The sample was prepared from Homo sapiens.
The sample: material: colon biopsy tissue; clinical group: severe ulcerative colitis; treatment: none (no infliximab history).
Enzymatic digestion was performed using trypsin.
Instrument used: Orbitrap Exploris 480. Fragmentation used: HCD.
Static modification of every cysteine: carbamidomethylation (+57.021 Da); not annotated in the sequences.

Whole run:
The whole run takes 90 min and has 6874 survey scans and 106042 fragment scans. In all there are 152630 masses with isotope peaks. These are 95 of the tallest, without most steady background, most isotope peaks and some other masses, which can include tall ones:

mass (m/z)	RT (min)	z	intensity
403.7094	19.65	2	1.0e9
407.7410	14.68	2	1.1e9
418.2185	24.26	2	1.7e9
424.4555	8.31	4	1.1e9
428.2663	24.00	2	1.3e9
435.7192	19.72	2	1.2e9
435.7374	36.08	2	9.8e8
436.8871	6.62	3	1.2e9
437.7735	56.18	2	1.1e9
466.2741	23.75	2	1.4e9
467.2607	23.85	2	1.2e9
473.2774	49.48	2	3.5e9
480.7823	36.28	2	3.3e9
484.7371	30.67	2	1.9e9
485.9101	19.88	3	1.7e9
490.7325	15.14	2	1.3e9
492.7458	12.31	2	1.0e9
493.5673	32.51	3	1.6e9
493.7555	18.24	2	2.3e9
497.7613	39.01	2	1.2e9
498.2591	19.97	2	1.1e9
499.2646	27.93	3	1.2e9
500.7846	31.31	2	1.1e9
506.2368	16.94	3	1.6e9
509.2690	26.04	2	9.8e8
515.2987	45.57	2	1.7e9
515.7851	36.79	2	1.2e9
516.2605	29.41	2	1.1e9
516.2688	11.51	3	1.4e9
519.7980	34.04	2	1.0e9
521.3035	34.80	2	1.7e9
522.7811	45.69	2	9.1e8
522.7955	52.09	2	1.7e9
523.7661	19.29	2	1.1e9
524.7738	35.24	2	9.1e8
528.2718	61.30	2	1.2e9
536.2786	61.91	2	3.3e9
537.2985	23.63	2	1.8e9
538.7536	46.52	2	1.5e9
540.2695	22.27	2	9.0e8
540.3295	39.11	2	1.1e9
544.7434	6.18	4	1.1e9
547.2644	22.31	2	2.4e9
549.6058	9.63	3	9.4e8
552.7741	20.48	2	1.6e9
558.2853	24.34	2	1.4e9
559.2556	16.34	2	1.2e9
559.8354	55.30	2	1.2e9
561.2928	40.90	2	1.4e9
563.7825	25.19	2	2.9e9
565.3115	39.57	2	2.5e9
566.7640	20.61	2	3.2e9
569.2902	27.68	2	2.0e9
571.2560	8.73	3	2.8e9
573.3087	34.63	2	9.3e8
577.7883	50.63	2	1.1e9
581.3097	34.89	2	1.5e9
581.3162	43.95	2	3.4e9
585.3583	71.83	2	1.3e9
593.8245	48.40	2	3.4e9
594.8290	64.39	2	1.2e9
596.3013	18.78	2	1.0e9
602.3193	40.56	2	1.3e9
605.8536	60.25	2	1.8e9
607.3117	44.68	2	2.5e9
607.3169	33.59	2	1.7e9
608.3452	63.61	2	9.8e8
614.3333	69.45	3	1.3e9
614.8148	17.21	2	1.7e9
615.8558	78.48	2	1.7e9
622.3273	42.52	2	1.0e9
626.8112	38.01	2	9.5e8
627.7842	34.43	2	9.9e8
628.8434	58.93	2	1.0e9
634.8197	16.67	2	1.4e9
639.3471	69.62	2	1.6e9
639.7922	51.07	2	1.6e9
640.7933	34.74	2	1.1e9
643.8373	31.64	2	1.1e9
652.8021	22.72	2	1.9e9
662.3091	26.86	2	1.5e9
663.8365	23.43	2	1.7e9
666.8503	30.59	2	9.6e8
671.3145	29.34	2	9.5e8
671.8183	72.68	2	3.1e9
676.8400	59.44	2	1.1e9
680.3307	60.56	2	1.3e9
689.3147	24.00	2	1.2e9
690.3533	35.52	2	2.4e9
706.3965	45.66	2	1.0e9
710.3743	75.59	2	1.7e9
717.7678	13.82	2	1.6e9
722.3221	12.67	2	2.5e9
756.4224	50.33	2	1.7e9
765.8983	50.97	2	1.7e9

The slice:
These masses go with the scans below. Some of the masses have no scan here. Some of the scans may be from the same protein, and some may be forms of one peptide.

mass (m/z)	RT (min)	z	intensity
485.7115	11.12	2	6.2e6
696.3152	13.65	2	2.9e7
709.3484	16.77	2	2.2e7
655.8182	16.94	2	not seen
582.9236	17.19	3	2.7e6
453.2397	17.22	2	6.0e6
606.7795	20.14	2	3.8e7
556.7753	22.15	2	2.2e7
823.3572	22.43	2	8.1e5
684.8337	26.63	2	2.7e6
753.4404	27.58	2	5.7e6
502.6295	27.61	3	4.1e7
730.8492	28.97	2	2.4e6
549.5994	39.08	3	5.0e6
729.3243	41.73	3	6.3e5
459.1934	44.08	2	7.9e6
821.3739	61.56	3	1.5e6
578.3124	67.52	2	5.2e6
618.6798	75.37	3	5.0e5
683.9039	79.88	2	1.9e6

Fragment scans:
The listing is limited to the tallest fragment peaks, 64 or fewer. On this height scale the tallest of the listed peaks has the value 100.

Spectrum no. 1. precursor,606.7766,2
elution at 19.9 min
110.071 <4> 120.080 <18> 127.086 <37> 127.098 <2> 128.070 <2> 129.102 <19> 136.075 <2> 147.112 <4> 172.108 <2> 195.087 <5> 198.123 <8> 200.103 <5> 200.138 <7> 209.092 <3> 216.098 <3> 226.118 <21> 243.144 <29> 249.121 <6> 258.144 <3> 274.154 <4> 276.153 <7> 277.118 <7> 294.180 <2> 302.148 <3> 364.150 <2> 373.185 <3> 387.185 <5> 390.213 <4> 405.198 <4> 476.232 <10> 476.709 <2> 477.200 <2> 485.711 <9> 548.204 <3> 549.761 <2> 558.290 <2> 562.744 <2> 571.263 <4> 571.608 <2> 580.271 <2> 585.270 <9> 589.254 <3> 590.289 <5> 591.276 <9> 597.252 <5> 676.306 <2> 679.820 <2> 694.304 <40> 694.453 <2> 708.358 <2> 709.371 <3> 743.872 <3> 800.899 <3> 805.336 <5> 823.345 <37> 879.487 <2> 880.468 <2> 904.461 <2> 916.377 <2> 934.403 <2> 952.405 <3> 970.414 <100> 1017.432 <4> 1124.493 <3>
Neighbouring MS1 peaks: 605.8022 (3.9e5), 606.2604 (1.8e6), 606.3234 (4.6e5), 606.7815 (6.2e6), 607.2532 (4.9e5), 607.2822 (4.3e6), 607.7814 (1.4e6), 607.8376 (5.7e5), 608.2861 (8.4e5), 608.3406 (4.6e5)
Call: AK[Carbamyl]FESMAEEK
Conf.: very likely
Fragment annotation:
147.112	y(1)+
276.153	y(2)+
405.198	y(3)+
476.232	y(4)+
694.304	y(6)+
823.345	y(7)+
970.414	y(8)+
485.711	y(8)++
571.263	y(9)++
243.144	b(2)+
390.213	b(3)+
129.102	y(1)-H2O+
258.144	y(2)-H2O+
387.185	y(3)-H2O+
805.336	y(7)-H2O+
952.405	y(8)-H2O+
476.709	y(8)-H2O++
477.200	y(8)-NH3++
1124.493	y(9)-NH3+
562.744	y(9)-NH3++
226.118	b(2)-NH3+
373.185	b(3)-NH3+
589.254	b(5)-NH3+
249.121	FE-CO internal
277.118	FE internal
364.150	FES internal
120.080	imm. F

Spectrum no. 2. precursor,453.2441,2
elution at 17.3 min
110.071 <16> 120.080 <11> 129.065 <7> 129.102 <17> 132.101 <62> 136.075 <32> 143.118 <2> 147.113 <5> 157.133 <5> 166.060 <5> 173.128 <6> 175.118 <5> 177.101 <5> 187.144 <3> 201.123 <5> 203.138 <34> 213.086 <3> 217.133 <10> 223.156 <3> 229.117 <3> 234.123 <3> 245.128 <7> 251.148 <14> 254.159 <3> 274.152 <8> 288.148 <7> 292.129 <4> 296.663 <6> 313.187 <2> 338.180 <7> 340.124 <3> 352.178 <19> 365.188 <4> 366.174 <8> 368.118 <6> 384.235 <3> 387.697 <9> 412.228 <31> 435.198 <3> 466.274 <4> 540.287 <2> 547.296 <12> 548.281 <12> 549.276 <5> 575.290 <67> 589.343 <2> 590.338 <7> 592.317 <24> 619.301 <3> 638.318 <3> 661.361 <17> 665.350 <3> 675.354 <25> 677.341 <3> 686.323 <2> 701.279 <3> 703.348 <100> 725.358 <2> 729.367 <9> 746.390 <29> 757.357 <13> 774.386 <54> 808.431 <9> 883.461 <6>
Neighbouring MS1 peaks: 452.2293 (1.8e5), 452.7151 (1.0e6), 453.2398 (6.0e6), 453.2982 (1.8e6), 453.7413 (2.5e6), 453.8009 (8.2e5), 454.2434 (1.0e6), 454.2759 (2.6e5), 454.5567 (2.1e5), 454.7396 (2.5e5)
Call: RPSAYQAL
Conf.: near certain
Fragment annotation:
132.101	y(1)+
203.138	y(2)+
254.159	b(2)+
412.228	b(4)+
575.290	b(5)+
288.148	b(5)++
703.348	b(6)+
352.178	b(6)++
774.386	b(7)+
387.697	b(7)++
313.187	y(3)-H2O+
686.323	b(6)-NH3+
757.357	b(7)-NH3+
384.235	a(4)+
547.296	a(5)+
675.354	a(6)+
746.390	a(7)+
292.129	YQ internal
136.075	imm. Y

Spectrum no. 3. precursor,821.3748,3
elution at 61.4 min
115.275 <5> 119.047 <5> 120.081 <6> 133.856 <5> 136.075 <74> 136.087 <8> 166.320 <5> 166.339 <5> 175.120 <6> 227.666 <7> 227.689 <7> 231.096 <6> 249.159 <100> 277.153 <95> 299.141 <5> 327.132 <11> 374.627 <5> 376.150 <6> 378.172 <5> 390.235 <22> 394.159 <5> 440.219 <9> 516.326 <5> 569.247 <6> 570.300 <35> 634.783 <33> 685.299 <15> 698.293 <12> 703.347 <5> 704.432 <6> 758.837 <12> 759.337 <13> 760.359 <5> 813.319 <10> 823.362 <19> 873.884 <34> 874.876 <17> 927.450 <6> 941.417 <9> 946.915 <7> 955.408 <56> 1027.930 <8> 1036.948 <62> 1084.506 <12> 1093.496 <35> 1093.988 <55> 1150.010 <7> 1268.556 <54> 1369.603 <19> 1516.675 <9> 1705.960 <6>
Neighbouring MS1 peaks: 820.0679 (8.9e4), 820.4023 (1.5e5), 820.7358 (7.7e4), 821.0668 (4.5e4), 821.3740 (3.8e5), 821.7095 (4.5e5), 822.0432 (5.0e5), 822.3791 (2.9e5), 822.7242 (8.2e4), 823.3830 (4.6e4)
Call: YLLYYTEFTPTEKDEYACR
Conf.: near certain
Fragment annotation:
175.120	y(1)+
569.247	y(4)+
698.293	y(5)+
813.319	y(6)+
941.417	y(7)+
1268.556	y(10)+
634.783	y(10)++
1369.603	y(11)+
685.299	y(11)++
1516.675	y(12)+
758.837	y(12)++
823.362	y(13)++
873.884	y(14)++
955.408	y(15)++
1036.948	y(16)++
1093.496	y(17)++
1150.010	y(18)++
277.153	b(2)+
390.235	b(3)+
946.915	y(15)-NH3++
1027.930	y(16)-H2O++
1084.506	y(17)-H2O++
249.159	a(2)+
231.096	TE internal
299.141	YY-CO internal
327.132	YY internal
376.150	YTE-H2O internal
394.159	YTE internal
440.219	LYY internal
120.081	imm. F
136.075	imm. Y
759.337	y(12)++ isotope

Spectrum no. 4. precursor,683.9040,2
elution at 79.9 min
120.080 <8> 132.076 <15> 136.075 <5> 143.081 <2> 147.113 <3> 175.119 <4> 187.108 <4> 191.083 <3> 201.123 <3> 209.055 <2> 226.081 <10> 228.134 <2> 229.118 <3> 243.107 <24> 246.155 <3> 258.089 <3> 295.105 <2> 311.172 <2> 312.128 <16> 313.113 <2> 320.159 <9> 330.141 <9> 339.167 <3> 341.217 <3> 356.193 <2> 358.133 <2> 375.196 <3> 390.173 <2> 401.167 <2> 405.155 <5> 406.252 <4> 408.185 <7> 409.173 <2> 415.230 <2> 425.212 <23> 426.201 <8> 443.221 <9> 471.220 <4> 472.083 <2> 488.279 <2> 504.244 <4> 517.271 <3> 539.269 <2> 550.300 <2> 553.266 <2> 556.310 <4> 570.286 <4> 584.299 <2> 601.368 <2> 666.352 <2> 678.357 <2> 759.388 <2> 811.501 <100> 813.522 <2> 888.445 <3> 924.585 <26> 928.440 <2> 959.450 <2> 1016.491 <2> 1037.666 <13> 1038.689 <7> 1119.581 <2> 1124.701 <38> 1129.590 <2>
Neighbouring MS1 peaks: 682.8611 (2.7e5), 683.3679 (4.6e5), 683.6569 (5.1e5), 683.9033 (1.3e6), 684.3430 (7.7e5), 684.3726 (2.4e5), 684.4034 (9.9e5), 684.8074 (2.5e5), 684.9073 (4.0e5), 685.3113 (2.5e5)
Call: NQSLIPLLLEAR
Conf.: near certain
Fragment annotation:
175.119	y(1)+
246.155	y(2)+
375.196	y(3)+
488.279	y(4)+
601.368	y(5)+
811.501	y(7)+
406.252	y(7)++
924.585	y(8)+
1037.666	y(9)+
1124.701	y(10)+
243.107	b(2)+
330.141	b(3)+
443.221	b(4)+
556.310	b(5)+
226.081	b(2)-NH3+
312.128	b(3)-H2O+
313.113	b(3)-NH3+
425.212	b(4)-H2O+
426.201	b(4)-NH3+
415.230	a(4)+
201.123	SL internal

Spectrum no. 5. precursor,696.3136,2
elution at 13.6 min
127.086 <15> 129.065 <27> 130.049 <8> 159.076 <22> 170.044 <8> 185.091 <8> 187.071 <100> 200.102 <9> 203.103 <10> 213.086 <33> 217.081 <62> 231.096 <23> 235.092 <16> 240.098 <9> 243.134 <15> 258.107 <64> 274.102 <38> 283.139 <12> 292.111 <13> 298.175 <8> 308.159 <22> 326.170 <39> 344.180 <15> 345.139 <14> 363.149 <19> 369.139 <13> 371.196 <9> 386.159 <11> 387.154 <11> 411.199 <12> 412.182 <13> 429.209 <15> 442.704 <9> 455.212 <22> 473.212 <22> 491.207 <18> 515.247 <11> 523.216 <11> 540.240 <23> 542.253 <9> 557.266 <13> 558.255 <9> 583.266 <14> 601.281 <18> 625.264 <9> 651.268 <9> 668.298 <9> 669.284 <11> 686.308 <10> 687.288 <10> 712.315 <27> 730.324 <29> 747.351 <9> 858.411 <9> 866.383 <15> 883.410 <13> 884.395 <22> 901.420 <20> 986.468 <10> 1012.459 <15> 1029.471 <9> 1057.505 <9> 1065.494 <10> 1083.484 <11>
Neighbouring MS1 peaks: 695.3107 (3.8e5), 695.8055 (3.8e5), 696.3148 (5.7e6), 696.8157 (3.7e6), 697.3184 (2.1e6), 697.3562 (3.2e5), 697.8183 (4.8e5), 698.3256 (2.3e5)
Call: ETIEQEK[Carbamyl]QAGES
Conf.: very likely
Fragment annotation:
235.092	y(2)+
292.111	y(3)+
363.149	y(4)+
491.207	y(5)+
231.096	b(2)+
344.180	b(3)+
601.281	b(5)+
730.324	b(6)+
901.420	b(7)+
1029.471	b(8)+
515.247	b(8)++
217.081	y(2)-H2O+
274.102	y(3)-H2O+
345.139	y(4)-H2O+
213.086	b(2)-H2O+
326.170	b(3)-H2O+
455.212	b(4)-H2O+
583.266	b(5)-H2O+
712.315	b(6)-H2O+
883.410	b(7)-H2O+
884.395	b(7)-NH3+
442.704	b(7)-NH3++
1012.459	b(8)-NH3+
1083.484	b(9)-NH3+
542.253	b(9)-NH3++
203.103	a(2)+
129.065	AG internal
159.076	GE-CO internal
187.071	GE internal
200.102	QA internal
240.098	EQ-H2O internal
243.134	IE internal
258.107	EQ internal
411.199	QEK[Carbamyl]-H2O internal
429.209	QEK[Carbamyl] internal
557.266	QEK[Carbamyl]Q internal

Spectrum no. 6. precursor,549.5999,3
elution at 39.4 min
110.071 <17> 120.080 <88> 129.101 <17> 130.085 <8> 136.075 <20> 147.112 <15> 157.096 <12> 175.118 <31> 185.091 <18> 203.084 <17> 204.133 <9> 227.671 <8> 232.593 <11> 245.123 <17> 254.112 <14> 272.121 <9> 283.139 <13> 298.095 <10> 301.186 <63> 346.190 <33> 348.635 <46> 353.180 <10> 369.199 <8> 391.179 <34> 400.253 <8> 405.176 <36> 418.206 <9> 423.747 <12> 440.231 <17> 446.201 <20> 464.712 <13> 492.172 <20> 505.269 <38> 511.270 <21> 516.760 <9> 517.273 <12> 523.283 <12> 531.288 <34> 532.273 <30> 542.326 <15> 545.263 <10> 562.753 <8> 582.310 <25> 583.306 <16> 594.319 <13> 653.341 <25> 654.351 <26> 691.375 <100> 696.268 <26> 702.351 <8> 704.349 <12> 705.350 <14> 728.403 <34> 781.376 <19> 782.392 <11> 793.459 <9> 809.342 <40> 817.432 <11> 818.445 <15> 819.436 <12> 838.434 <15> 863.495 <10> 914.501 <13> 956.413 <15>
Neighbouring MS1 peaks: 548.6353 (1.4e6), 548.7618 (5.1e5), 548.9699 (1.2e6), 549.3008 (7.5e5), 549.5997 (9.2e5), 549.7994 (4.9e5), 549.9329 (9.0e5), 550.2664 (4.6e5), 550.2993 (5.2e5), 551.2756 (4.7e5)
Call: CHGHFGLFPANYVK
Conf.: near certain
Fragment annotation:
147.112	y(1)+
523.283	y(4)+
594.319	y(5)+
691.375	y(6)+
346.190	y(6)++
838.434	y(7)+
298.095	b(2)+
492.172	b(4)+
696.268	b(6)+
348.635	b(6)++
809.342	b(7)+
405.176	b(7)++
956.413	b(8)+
562.753	b(10)++
129.101	y(1)-H2O+
130.085	y(1)-NH3+
505.269	y(4)-H2O+
283.139	PAN internal
446.201	PANY internal
110.071	imm. H
120.080	imm. F
136.075	imm. Y
Likely interfering peptide: HLVLLDTAQAAAAGHR (3+, m/z 548.63): y(1)+ 175.118, y(3)+ 369.199, y(4)+ 440.231, y(5)+ 511.270, y(6)+ 582.310, y(7)+ 653.341, b(8)+ 863.495

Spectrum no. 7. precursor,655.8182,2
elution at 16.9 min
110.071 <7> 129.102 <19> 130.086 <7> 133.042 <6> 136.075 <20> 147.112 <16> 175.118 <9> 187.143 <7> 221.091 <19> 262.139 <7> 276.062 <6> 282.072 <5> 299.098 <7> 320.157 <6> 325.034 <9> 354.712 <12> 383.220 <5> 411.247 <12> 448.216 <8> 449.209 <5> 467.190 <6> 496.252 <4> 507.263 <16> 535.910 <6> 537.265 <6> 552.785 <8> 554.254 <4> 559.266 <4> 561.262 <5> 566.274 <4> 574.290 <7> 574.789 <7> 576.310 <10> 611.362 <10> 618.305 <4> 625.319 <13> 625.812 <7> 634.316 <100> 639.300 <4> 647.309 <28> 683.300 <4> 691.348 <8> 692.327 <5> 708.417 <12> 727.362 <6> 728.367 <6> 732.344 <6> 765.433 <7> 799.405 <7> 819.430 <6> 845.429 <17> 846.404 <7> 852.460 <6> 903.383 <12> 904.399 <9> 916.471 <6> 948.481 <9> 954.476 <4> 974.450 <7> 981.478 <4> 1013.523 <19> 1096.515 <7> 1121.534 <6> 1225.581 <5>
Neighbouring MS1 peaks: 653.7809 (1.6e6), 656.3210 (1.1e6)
Call: YGVEK[Carbamyl]DKWDK
Conf.: toss-up
Fragment annotation:
147.112	y(1)+
262.139	y(2)+
448.216	y(3)+
576.310	y(4)+
691.348	y(5)+
496.252	y(7)++
574.290	y(9)++
221.091	b(2)+
320.157	b(3)+
449.209	b(4)+
129.102	y(1)-H2O+
130.086	y(1)-NH3+
974.450	y(7)-NH3+
537.265	y(8)-NH3++
846.404	b(7)-NH3+
647.309	precursor-NH3++
136.075	imm. Y
574.789	y(9)++ isotope

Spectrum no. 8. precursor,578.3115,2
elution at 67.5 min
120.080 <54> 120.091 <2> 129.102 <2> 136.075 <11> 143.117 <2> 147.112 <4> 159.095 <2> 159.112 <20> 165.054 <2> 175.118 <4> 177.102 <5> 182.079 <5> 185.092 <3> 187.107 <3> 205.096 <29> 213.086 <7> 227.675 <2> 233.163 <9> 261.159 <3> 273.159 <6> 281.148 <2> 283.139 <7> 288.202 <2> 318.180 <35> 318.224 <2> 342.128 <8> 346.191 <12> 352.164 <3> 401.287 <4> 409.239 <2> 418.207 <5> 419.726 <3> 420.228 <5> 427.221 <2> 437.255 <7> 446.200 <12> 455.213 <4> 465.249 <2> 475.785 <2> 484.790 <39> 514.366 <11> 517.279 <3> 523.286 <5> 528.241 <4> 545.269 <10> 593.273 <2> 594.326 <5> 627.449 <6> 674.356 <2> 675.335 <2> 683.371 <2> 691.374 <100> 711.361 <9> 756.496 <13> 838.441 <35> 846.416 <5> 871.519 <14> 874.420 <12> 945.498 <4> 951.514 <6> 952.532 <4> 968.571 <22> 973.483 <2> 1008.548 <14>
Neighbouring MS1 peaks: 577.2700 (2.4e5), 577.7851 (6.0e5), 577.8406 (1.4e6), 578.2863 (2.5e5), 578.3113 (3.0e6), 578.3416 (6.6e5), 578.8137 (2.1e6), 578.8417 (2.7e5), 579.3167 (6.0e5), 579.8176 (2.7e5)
Relative to scan 6, the neutral mass is about 491.17 Da lighter. Recurring here: scan 6's y(1)+, y(4)+, y(5)+, y(6)+, y(6)++ and y(7)+. Moved by the same mass: scan 6's b(6)+ to 205.096 (b(2)+ here), b(7)+ to 318.180 (b(3)+ here), b(8)+ to 465.249 (b(4)+ here).
Call: FGLFPANYVK
Conf.: near certain
Fragment annotation:
147.112	y(1)+
409.239	y(3)+
523.286	y(4)+
594.326	y(5)+
691.374	y(6)+
346.191	y(6)++
838.441	y(7)+
419.726	y(7)++
1008.548	y(9)+
205.096	b(2)+
318.180	b(3)+
465.249	b(4)+
129.102	y(1)-H2O+
177.102	a(2)+
437.255	a(4)+
233.163	LF-CO internal
261.159	LF internal
283.139	PAN internal
446.200	PANY internal
545.269	PANYV internal
120.080	imm. F
136.075	imm. Y

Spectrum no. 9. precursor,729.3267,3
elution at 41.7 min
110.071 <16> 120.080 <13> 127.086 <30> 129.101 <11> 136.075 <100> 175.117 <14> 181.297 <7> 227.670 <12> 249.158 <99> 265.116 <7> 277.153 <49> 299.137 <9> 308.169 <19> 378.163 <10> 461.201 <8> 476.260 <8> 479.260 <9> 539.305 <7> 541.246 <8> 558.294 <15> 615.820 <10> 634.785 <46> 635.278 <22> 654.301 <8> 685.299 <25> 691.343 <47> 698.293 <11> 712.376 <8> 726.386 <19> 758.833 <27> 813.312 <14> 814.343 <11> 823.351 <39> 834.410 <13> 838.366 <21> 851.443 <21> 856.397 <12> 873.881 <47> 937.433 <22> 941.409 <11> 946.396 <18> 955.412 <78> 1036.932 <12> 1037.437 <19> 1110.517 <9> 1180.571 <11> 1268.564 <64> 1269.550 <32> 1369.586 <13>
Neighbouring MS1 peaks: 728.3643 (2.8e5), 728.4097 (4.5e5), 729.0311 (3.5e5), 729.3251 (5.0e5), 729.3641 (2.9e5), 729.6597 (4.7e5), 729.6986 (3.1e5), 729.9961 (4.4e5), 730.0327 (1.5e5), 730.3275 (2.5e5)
Compared with scan 3, this peptide measures about 276.14 Da lighter. Recurring here: scan 3's y(10)++, y(11)+, y(11)++, y(12)++, y(13)++, y(14)++, y(15)++ and y(16)++.
Call: LYYTEFTPTEKDEYACR
Conf.: near certain
Fragment annotation:
175.117	y(1)+
698.293	y(5)+
813.312	y(6)+
941.409	y(7)+
1268.564	y(10)+
634.785	y(10)++
1369.586	y(11)+
685.299	y(11)++
758.833	y(12)++
823.351	y(13)++
873.881	y(14)++
955.412	y(15)++
1036.932	y(16)++
277.153	b(2)+
814.343	y(13)-H2O++
946.396	y(15)-H2O++
249.158	a(2)+
265.116	YT internal
378.163	TEF internal
120.080	imm. F
136.075	imm. Y
1037.437	y(16)++ isotope

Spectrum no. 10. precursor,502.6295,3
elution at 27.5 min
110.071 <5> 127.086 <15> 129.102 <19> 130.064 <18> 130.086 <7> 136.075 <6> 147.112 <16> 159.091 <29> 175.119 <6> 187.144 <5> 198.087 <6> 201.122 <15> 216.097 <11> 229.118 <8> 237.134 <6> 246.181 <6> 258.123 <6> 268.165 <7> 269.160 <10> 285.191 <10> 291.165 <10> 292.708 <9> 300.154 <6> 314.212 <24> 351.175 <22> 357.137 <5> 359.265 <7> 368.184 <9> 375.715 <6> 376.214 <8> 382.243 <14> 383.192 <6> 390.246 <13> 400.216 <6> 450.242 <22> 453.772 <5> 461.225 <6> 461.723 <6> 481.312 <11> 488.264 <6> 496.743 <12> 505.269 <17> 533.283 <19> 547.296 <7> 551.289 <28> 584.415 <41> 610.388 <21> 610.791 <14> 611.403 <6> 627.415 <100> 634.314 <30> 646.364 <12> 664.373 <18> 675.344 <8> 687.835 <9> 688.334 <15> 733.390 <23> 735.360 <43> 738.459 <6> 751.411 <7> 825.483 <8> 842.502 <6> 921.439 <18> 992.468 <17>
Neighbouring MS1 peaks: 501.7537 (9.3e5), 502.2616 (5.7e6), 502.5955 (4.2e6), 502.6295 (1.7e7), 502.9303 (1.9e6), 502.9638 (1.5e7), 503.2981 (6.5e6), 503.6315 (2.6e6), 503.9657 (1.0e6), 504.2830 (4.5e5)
Call: VNHVTLSQPK[Carbamyl]IVK
Conf.: very likely
Fragment annotation:
147.112	y(1)+
246.181	y(2)+
359.265	y(3)+
627.415	y(5)+
314.212	y(5)++
842.502	y(7)+
351.175	b(3)+
450.242	b(4)+
551.289	b(5)+
664.373	b(6)+
751.411	b(7)+
376.214	b(7)++
129.102	y(1)-H2O+
130.086	y(1)-NH3+
610.388	y(5)-NH3+
738.459	y(6)-NH3+
825.483	y(7)-NH3+
533.283	b(5)-H2O+
646.364	b(6)-H2O+
733.390	b(7)-H2O+
198.087	SQ-H2O internal
201.122	VT internal
216.097	SQ internal
237.134	HV internal
269.160	PK[Carbamyl] internal
285.191	K[Carbamyl]I internal
382.243	PK[Carbamyl]I internal
481.312	PK[Carbamyl]IV internal
110.071	imm. H

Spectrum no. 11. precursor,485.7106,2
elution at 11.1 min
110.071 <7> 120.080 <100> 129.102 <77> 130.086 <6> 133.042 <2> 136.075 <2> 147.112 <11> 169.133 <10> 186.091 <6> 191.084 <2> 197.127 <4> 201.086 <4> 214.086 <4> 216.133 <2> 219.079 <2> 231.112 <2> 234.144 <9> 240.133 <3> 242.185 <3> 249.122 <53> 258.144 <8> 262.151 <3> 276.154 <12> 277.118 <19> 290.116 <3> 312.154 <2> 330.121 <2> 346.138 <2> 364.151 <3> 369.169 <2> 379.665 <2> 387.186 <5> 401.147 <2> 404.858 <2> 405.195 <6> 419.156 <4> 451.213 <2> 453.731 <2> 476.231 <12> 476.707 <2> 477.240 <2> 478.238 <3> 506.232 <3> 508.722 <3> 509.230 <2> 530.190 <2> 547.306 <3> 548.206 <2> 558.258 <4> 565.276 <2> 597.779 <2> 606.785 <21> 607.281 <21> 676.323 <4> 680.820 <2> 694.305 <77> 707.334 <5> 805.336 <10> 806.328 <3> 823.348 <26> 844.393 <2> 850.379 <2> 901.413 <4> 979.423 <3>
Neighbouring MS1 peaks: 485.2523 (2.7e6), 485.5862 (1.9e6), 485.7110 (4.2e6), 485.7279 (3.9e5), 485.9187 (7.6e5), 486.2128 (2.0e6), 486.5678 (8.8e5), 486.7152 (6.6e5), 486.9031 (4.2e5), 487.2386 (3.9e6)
Compared with scan 1, the neutral mass is about 242.13 Da lighter. Recurring here: scan 1's y(1)+, y(2)+, y(3)+, y(4)+, y(6)+ and y(7)+.
Call: FESMAEEK
Conf.: near certain
Fragment annotation:
147.112	y(1)+
276.154	y(2)+
405.195	y(3)+
476.231	y(4)+
694.305	y(6)+
823.348	y(7)+
277.118	b(2)+
364.151	b(3)+
129.102	y(1)-H2O+
130.086	y(1)-NH3+
258.144	y(2)-H2O+
387.186	y(3)-H2O+
805.336	y(7)-H2O+
806.328	y(7)-NH3+
346.138	b(3)-H2O+
249.122	a(2)+
476.707	precursor-H2O++
191.084	SM-CO internal
201.086	AE internal
219.079	SM internal
290.116	SMA internal
419.156	ESMA internal
120.080	imm. F
Likely interfering peptide: LKPVDGHCALESK (3+, m/z 485.25): y(2)+ 234.144, b(2)+ 242.185, y(5)+ 547.306, y(6)+ 707.334, y(7)+ 844.393, y(8)+ 901.413

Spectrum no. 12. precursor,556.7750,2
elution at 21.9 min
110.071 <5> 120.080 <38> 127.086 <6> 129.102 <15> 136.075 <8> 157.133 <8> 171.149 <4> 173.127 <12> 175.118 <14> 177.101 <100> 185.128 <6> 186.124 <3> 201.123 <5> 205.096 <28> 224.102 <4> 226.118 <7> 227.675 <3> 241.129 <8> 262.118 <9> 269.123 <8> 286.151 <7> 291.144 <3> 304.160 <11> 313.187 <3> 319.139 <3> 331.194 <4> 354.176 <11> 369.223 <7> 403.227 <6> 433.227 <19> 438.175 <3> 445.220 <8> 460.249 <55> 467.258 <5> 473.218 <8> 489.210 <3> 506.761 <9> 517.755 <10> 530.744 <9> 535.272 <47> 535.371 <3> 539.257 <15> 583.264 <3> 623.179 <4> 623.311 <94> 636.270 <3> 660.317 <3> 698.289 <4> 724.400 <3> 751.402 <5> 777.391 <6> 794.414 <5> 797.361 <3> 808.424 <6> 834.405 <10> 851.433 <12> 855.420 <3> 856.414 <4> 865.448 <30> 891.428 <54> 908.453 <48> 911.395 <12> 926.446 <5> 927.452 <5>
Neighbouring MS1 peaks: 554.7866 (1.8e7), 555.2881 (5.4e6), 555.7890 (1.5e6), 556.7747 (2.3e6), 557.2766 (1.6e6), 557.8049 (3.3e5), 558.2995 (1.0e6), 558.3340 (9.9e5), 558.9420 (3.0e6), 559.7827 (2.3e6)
Call: GFGGK[Carbamyl]YGVER
Conf.: very likely
Fragment annotation:
175.118	y(1)+
304.160	y(2)+
403.227	y(3)+
460.249	y(4)+
623.311	y(5)+
794.414	y(6)+
851.433	y(7)+
908.453	y(8)+
205.096	b(2)+
262.118	b(3)+
319.139	b(4)+
286.151	y(2)-H2O+
777.391	y(6)-NH3+
834.405	y(7)-NH3+
891.428	y(8)-NH3+
636.270	b(6)-NH3+
177.101	a(2)+
291.144	a(4)+
120.080	imm. F
136.075	imm. Y

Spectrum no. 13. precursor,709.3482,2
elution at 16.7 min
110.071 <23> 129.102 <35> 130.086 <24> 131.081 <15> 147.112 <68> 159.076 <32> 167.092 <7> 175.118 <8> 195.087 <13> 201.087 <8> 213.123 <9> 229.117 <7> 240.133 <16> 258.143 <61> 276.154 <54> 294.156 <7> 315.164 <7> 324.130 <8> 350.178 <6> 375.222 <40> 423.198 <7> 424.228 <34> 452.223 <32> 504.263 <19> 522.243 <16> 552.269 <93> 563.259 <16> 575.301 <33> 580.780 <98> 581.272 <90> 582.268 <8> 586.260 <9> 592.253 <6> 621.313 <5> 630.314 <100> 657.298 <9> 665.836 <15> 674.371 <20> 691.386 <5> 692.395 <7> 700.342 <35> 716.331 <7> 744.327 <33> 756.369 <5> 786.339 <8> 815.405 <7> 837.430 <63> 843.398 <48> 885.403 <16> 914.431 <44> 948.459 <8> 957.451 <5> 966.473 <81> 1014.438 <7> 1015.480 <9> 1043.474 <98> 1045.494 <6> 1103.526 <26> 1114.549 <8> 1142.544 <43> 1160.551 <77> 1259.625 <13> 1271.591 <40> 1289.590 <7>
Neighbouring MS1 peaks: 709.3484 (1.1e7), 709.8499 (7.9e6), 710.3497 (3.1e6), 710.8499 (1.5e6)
Call: SAVGHEYVAEVEK
Conf.: near certain
Fragment annotation:
147.112	y(1)+
276.154	y(2)+
375.222	y(3)+
504.263	y(4)+
575.301	y(5)+
674.371	y(6)+
837.430	y(7)+
966.473	y(8)+
1103.526	y(9)+
552.269	y(9)++
1160.551	y(10)+
580.780	y(10)++
1259.625	y(11)+
630.314	y(11)++
665.836	y(12)++
159.076	b(2)+
258.143	b(3)+
315.164	b(4)+
452.223	b(5)+
744.327	b(7)+
843.398	b(8)+
914.431	b(9)+
1043.474	b(10)+
522.243	b(10)++
1142.544	b(11)+
1271.591	b(12)+
129.102	y(1)-H2O+
130.086	y(1)-NH3+
948.459	y(8)-H2O+
621.313	y(11)-H2O++
240.133	b(3)-H2O+
563.259	b(6)-H2O+
131.081	a(2)+
424.228	a(5)+
716.331	a(7)+
815.405	a(8)+
1015.480	a(10)+
1114.549	a(11)+
700.342	precursor-H2O++
167.092	GH-CO internal
195.087	GH internal
201.087	AE internal
229.117	EV internal
294.156	VGH internal
324.130	GHE internal
423.198	VGHE internal
110.071	imm. H

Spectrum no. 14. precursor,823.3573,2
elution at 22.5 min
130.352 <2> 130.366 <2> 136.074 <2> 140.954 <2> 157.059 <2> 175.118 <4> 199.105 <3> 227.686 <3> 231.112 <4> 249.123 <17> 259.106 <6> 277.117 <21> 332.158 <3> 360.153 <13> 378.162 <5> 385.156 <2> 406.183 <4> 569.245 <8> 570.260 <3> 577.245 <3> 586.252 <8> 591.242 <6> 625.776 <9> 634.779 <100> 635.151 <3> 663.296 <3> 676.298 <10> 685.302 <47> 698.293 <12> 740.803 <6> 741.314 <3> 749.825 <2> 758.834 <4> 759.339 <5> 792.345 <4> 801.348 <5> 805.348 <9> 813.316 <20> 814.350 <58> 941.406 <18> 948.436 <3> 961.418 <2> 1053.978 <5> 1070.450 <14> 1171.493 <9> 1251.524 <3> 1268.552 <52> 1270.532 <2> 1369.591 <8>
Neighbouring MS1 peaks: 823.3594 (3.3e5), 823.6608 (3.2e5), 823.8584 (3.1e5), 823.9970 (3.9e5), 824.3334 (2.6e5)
Against scan 9, this peptide measures about 540.26 Da lighter. The peaks in common include scan 9's y(5)+, y(6)+, y(7)+, y(10)+, y(10)++, y(11)+, y(11)++ and y(12)++.
Call: EFTPTEKDEYACR
Conf.: near certain
Fragment annotation:
175.118	y(1)+
406.183	y(3)+
569.245	y(4)+
698.293	y(5)+
813.316	y(6)+
941.406	y(7)+
1070.450	y(8)+
1171.493	y(9)+
586.252	y(9)++
1268.552	y(10)+
634.779	y(10)++
1369.591	y(11)+
685.302	y(11)++
758.834	y(12)++
277.117	b(2)+
378.162	b(3)+
948.436	b(8)+
577.245	y(9)-H2O++
1251.524	y(10)-NH3+
625.776	y(10)-H2O++
676.298	y(11)-H2O++
749.825	y(12)-H2O++
259.106	b(2)-H2O+
360.153	b(3)-H2O+
249.123	a(2)+
814.350	precursor-H2O++
199.105	TP internal
136.074	imm. Y
759.339	y(12)++ isotope

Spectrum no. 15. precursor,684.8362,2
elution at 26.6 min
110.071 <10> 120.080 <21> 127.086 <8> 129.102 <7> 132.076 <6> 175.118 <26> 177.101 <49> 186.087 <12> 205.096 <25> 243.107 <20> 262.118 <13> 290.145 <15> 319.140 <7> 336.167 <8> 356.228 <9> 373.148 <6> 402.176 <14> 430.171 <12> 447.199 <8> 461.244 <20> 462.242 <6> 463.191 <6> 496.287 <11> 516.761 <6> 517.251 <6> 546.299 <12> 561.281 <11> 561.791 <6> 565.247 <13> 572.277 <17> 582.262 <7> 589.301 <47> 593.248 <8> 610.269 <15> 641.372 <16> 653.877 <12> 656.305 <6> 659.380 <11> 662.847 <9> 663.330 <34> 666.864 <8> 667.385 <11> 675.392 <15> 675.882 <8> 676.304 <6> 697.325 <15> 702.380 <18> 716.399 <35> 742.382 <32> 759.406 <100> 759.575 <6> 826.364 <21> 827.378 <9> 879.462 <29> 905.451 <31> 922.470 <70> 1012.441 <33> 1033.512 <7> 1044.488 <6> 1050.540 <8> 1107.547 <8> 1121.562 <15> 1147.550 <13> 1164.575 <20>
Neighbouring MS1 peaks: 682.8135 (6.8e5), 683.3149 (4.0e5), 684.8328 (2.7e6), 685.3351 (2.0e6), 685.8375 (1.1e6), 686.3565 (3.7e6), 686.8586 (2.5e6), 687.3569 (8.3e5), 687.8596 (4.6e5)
Call: GFGGQYGIQK[Carbamyl]DR
Conf.: very likely
Fragment annotation:
175.118	y(1)+
290.145	y(2)+
461.244	y(3)+
589.301	y(4)+
702.380	y(5)+
759.406	y(6)+
922.470	y(7)+
1050.540	y(8)+
1107.547	y(9)+
1164.575	y(10)+
205.096	b(2)+
262.118	b(3)+
319.140	b(4)+
447.199	b(5)+
610.269	b(6)+
572.277	y(4)-NH3+
742.382	y(6)-NH3+
905.451	y(7)-NH3+
1033.512	y(8)-NH3+
516.761	y(8)-H2O++
517.251	y(8)-NH3++
1147.550	y(10)-NH3+
430.171	b(5)-NH3+
177.101	a(2)+
582.262	a(6)+
186.087	GQ internal
243.107	GGQ internal
120.080	imm. F

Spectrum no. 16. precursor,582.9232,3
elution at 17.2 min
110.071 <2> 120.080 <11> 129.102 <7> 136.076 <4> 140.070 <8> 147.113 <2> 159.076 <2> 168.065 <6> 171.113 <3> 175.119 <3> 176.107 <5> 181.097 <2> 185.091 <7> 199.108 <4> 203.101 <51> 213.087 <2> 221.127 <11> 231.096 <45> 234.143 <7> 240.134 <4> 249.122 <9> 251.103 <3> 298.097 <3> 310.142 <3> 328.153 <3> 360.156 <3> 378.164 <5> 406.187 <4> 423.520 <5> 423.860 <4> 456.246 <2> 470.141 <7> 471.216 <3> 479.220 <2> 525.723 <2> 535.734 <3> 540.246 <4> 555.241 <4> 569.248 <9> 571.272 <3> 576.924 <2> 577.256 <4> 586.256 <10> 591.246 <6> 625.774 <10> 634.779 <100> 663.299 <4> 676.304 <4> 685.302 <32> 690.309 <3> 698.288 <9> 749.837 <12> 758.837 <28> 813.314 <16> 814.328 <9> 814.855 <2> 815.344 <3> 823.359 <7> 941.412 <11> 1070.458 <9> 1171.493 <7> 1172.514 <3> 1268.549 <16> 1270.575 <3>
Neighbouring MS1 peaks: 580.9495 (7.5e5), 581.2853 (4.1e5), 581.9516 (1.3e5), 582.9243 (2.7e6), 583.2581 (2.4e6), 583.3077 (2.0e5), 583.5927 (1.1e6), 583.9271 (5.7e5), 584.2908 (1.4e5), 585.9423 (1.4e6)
Against scan 14, this peptide measures about 101.05 Da heavier. Recurring here: scan 14's y(7)+, y(8)+, y(9)+, y(9)++, y(10)+, y(10)++, y(11)++ and y(12)++. Moved by the same mass: that scan's b(2)+ to 378.164 (b(3)+ here).
Call: TEFTPTEKDEYACR
Conf.: near certain
Fragment annotation:
175.119	y(1)+
406.187	y(3)+
569.248	y(4)+
698.288	y(5)+
813.314	y(6)+
941.412	y(7)+
471.216	y(7)++
1070.458	y(8)+
535.734	y(8)++
1171.493	y(9)+
586.256	y(9)++
1268.549	y(10)+
634.779	y(10)++
685.302	y(11)++
758.837	y(12)++
823.359	y(13)++
231.096	b(2)+
378.164	b(3)+
625.774	y(10)-H2O++
676.304	y(11)-H2O++
749.837	y(12)-H2O++
814.855	y(13)-NH3++
213.087	b(2)-H2O+
360.156	b(3)-H2O+
203.101	a(2)+
576.924	precursor-H2O+++
577.256	precursor-NH3+++
171.113	TP-CO internal
181.097	TP-H2O internal
199.108	TP internal
221.127	FT-CO internal
249.122	FT internal
456.246	PTEK internal
571.272	PTEKD internal
120.080	imm. F
136.076	imm. Y

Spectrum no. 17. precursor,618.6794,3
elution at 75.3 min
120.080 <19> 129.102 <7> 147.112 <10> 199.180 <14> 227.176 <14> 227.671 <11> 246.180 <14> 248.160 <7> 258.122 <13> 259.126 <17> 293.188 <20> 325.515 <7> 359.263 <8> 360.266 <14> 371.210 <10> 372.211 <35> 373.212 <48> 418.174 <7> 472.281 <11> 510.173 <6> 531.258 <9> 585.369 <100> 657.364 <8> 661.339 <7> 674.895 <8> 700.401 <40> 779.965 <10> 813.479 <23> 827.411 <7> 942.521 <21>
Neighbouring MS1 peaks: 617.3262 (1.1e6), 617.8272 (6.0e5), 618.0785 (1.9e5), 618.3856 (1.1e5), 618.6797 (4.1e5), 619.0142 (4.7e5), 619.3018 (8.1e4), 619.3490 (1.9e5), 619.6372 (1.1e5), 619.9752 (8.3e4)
Call: ILQSLSAAQELDPLTVR
Conf.: very likely
Fragment annotation:
585.369	y(5)+
293.188	y(5)++
700.401	y(6)+
813.479	y(7)+
942.521	y(8)+
227.176	b(2)+
199.180	a(2)+

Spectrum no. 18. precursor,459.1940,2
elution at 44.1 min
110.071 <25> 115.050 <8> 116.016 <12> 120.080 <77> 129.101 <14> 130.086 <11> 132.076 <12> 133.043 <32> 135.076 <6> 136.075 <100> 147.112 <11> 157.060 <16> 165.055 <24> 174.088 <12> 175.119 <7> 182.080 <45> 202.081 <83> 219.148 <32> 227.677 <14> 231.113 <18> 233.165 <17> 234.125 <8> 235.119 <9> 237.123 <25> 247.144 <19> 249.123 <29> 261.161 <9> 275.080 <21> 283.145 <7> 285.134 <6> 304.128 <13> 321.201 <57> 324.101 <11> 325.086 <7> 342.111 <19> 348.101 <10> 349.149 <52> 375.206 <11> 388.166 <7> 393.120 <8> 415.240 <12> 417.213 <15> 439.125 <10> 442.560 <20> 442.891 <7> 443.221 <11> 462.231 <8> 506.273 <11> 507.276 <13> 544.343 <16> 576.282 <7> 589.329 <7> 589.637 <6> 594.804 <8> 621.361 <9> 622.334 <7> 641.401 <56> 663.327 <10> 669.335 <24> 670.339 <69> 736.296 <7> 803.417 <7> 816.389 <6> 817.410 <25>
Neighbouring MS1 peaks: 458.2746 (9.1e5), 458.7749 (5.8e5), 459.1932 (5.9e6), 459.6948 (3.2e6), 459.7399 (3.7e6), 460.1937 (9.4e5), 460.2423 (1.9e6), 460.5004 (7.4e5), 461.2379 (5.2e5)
Call: SNFLNCY
Conf.: near certain
Fragment annotation:
182.080	y(1)+
342.111	y(2)+
202.081	b(2)+
349.149	b(3)+
462.231	b(4)+
576.282	b(5)+
324.101	y(2)-H2O+
439.125	y(3)-NH3+
174.088	a(2)+
388.166	LNC internal
120.080	imm. F
133.043	imm. C(cam)
136.075	imm. Y

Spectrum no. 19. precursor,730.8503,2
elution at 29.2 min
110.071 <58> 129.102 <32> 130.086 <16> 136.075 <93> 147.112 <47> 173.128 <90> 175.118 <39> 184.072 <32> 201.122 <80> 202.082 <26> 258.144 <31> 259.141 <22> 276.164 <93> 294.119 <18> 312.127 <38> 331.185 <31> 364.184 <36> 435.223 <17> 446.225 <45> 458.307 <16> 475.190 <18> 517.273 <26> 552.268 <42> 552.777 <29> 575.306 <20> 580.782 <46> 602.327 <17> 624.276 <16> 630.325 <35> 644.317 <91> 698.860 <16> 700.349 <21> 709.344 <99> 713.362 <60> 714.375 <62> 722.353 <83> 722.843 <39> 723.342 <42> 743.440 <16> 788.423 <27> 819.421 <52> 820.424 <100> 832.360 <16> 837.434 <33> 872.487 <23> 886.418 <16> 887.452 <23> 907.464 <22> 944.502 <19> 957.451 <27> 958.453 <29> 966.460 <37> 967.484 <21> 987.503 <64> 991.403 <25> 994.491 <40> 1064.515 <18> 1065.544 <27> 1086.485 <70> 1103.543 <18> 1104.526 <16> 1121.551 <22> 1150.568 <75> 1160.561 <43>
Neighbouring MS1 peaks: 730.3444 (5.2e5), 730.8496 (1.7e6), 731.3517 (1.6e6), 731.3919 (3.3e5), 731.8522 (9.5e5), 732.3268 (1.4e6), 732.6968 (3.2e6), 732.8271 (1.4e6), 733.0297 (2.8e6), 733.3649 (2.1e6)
Against scan 13, this peptide measures about 43.00 Da heavier. Recurring here: scan 13's y(5)+, y(7)+, y(8)+, y(9)+, y(9)++, y(10)+, y(10)++ and y(11)++. Moved by the same mass: that scan's b(2)+ to 202.082, b(8)+ to 886.418, b(9)+ to 957.451, b(10)+ to 1086.485.
Call: [Carbamyl]-SAVGHEYVAEVEK
Conf.: toss-up
Fragment annotation:
147.112	y(1)+
575.306	y(5)+
837.434	y(7)+
966.460	y(8)+
1103.543	y(9)+
552.268	y(9)++
1160.561	y(10)+
580.782	y(10)++
630.325	y(11)++
202.082	b(2)+
624.276	b(6)+
886.418	b(8)+
957.451	b(9)+
1086.485	b(10)+
129.102	y(1)-H2O+
130.086	y(1)-NH3+
258.144	y(2)-H2O+
819.421	y(7)-H2O+
820.424	y(7)-NH3+
184.072	b(2)-H2O+
722.353	precursor-NH3++
110.071	imm. H
136.075	imm. Y
958.453	b(9)+ isotope

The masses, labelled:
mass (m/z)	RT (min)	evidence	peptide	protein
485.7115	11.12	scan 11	FESMAEEK	HCLS1
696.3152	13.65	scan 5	ETIEQEK[Carbamyl]QAGES	TMSB4X
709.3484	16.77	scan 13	SAVGHEYVAEVEK	HCLS1
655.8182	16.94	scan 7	YGVEK[Carbamyl]DKWDK (uncertain)	HCLS1, if the peptide is right
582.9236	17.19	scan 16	TEFTPTEKDEYACR	B2M
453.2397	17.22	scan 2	RPSAYQAL	CD68
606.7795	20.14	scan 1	AK[Carbamyl]FESMAEEK	HCLS1
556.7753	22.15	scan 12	GFGGK[Carbamyl]YGVER	HCLS1
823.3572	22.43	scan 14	EFTPTEKDEYACR	B2M
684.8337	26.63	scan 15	GFGGQYGIQK[Carbamyl]DR	HCLS1
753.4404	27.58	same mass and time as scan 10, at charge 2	VNHVTLSQPK[Carbamyl]IVK	B2M
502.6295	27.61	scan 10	VNHVTLSQPK[Carbamyl]IVK	B2M
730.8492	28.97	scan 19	[Carbamyl]-SAVGHEYVAEVEK (uncertain)	HCLS1, if the peptide is right
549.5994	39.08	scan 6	CHGHFGLFPANYVK	HCLS1
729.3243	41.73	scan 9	LYYTEFTPTEKDEYACR	B2M
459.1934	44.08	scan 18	SNFLNCY	B2M
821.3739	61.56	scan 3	YLLYYTEFTPTEKDEYACR	B2M
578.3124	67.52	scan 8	FGLFPANYVK	HCLS1
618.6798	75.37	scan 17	ILQSLSAAQELDPLTVR	MOCS3
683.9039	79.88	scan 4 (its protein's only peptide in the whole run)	NQSLIPLLLEAR	ANKRD22 (rests on one peptide)

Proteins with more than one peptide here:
- Scans 1, 6, 8, 11, 12, 13 and 15: 7 peptides of Hematopoietic lineage cell-specific protein (HCLS1, P14317). These scans cover residues 97-109, 119-128, 193-204, 240-249 and 470-483 of its 486 residues. Scans 7 and 19 may belong here too.
- Scans 3, 9, 10, 14, 16 and 18: 6 peptides of Beta-2-microglobulin (B2M, P61769). These scans cover residues 40-46 and 83-114 of its 119 residues.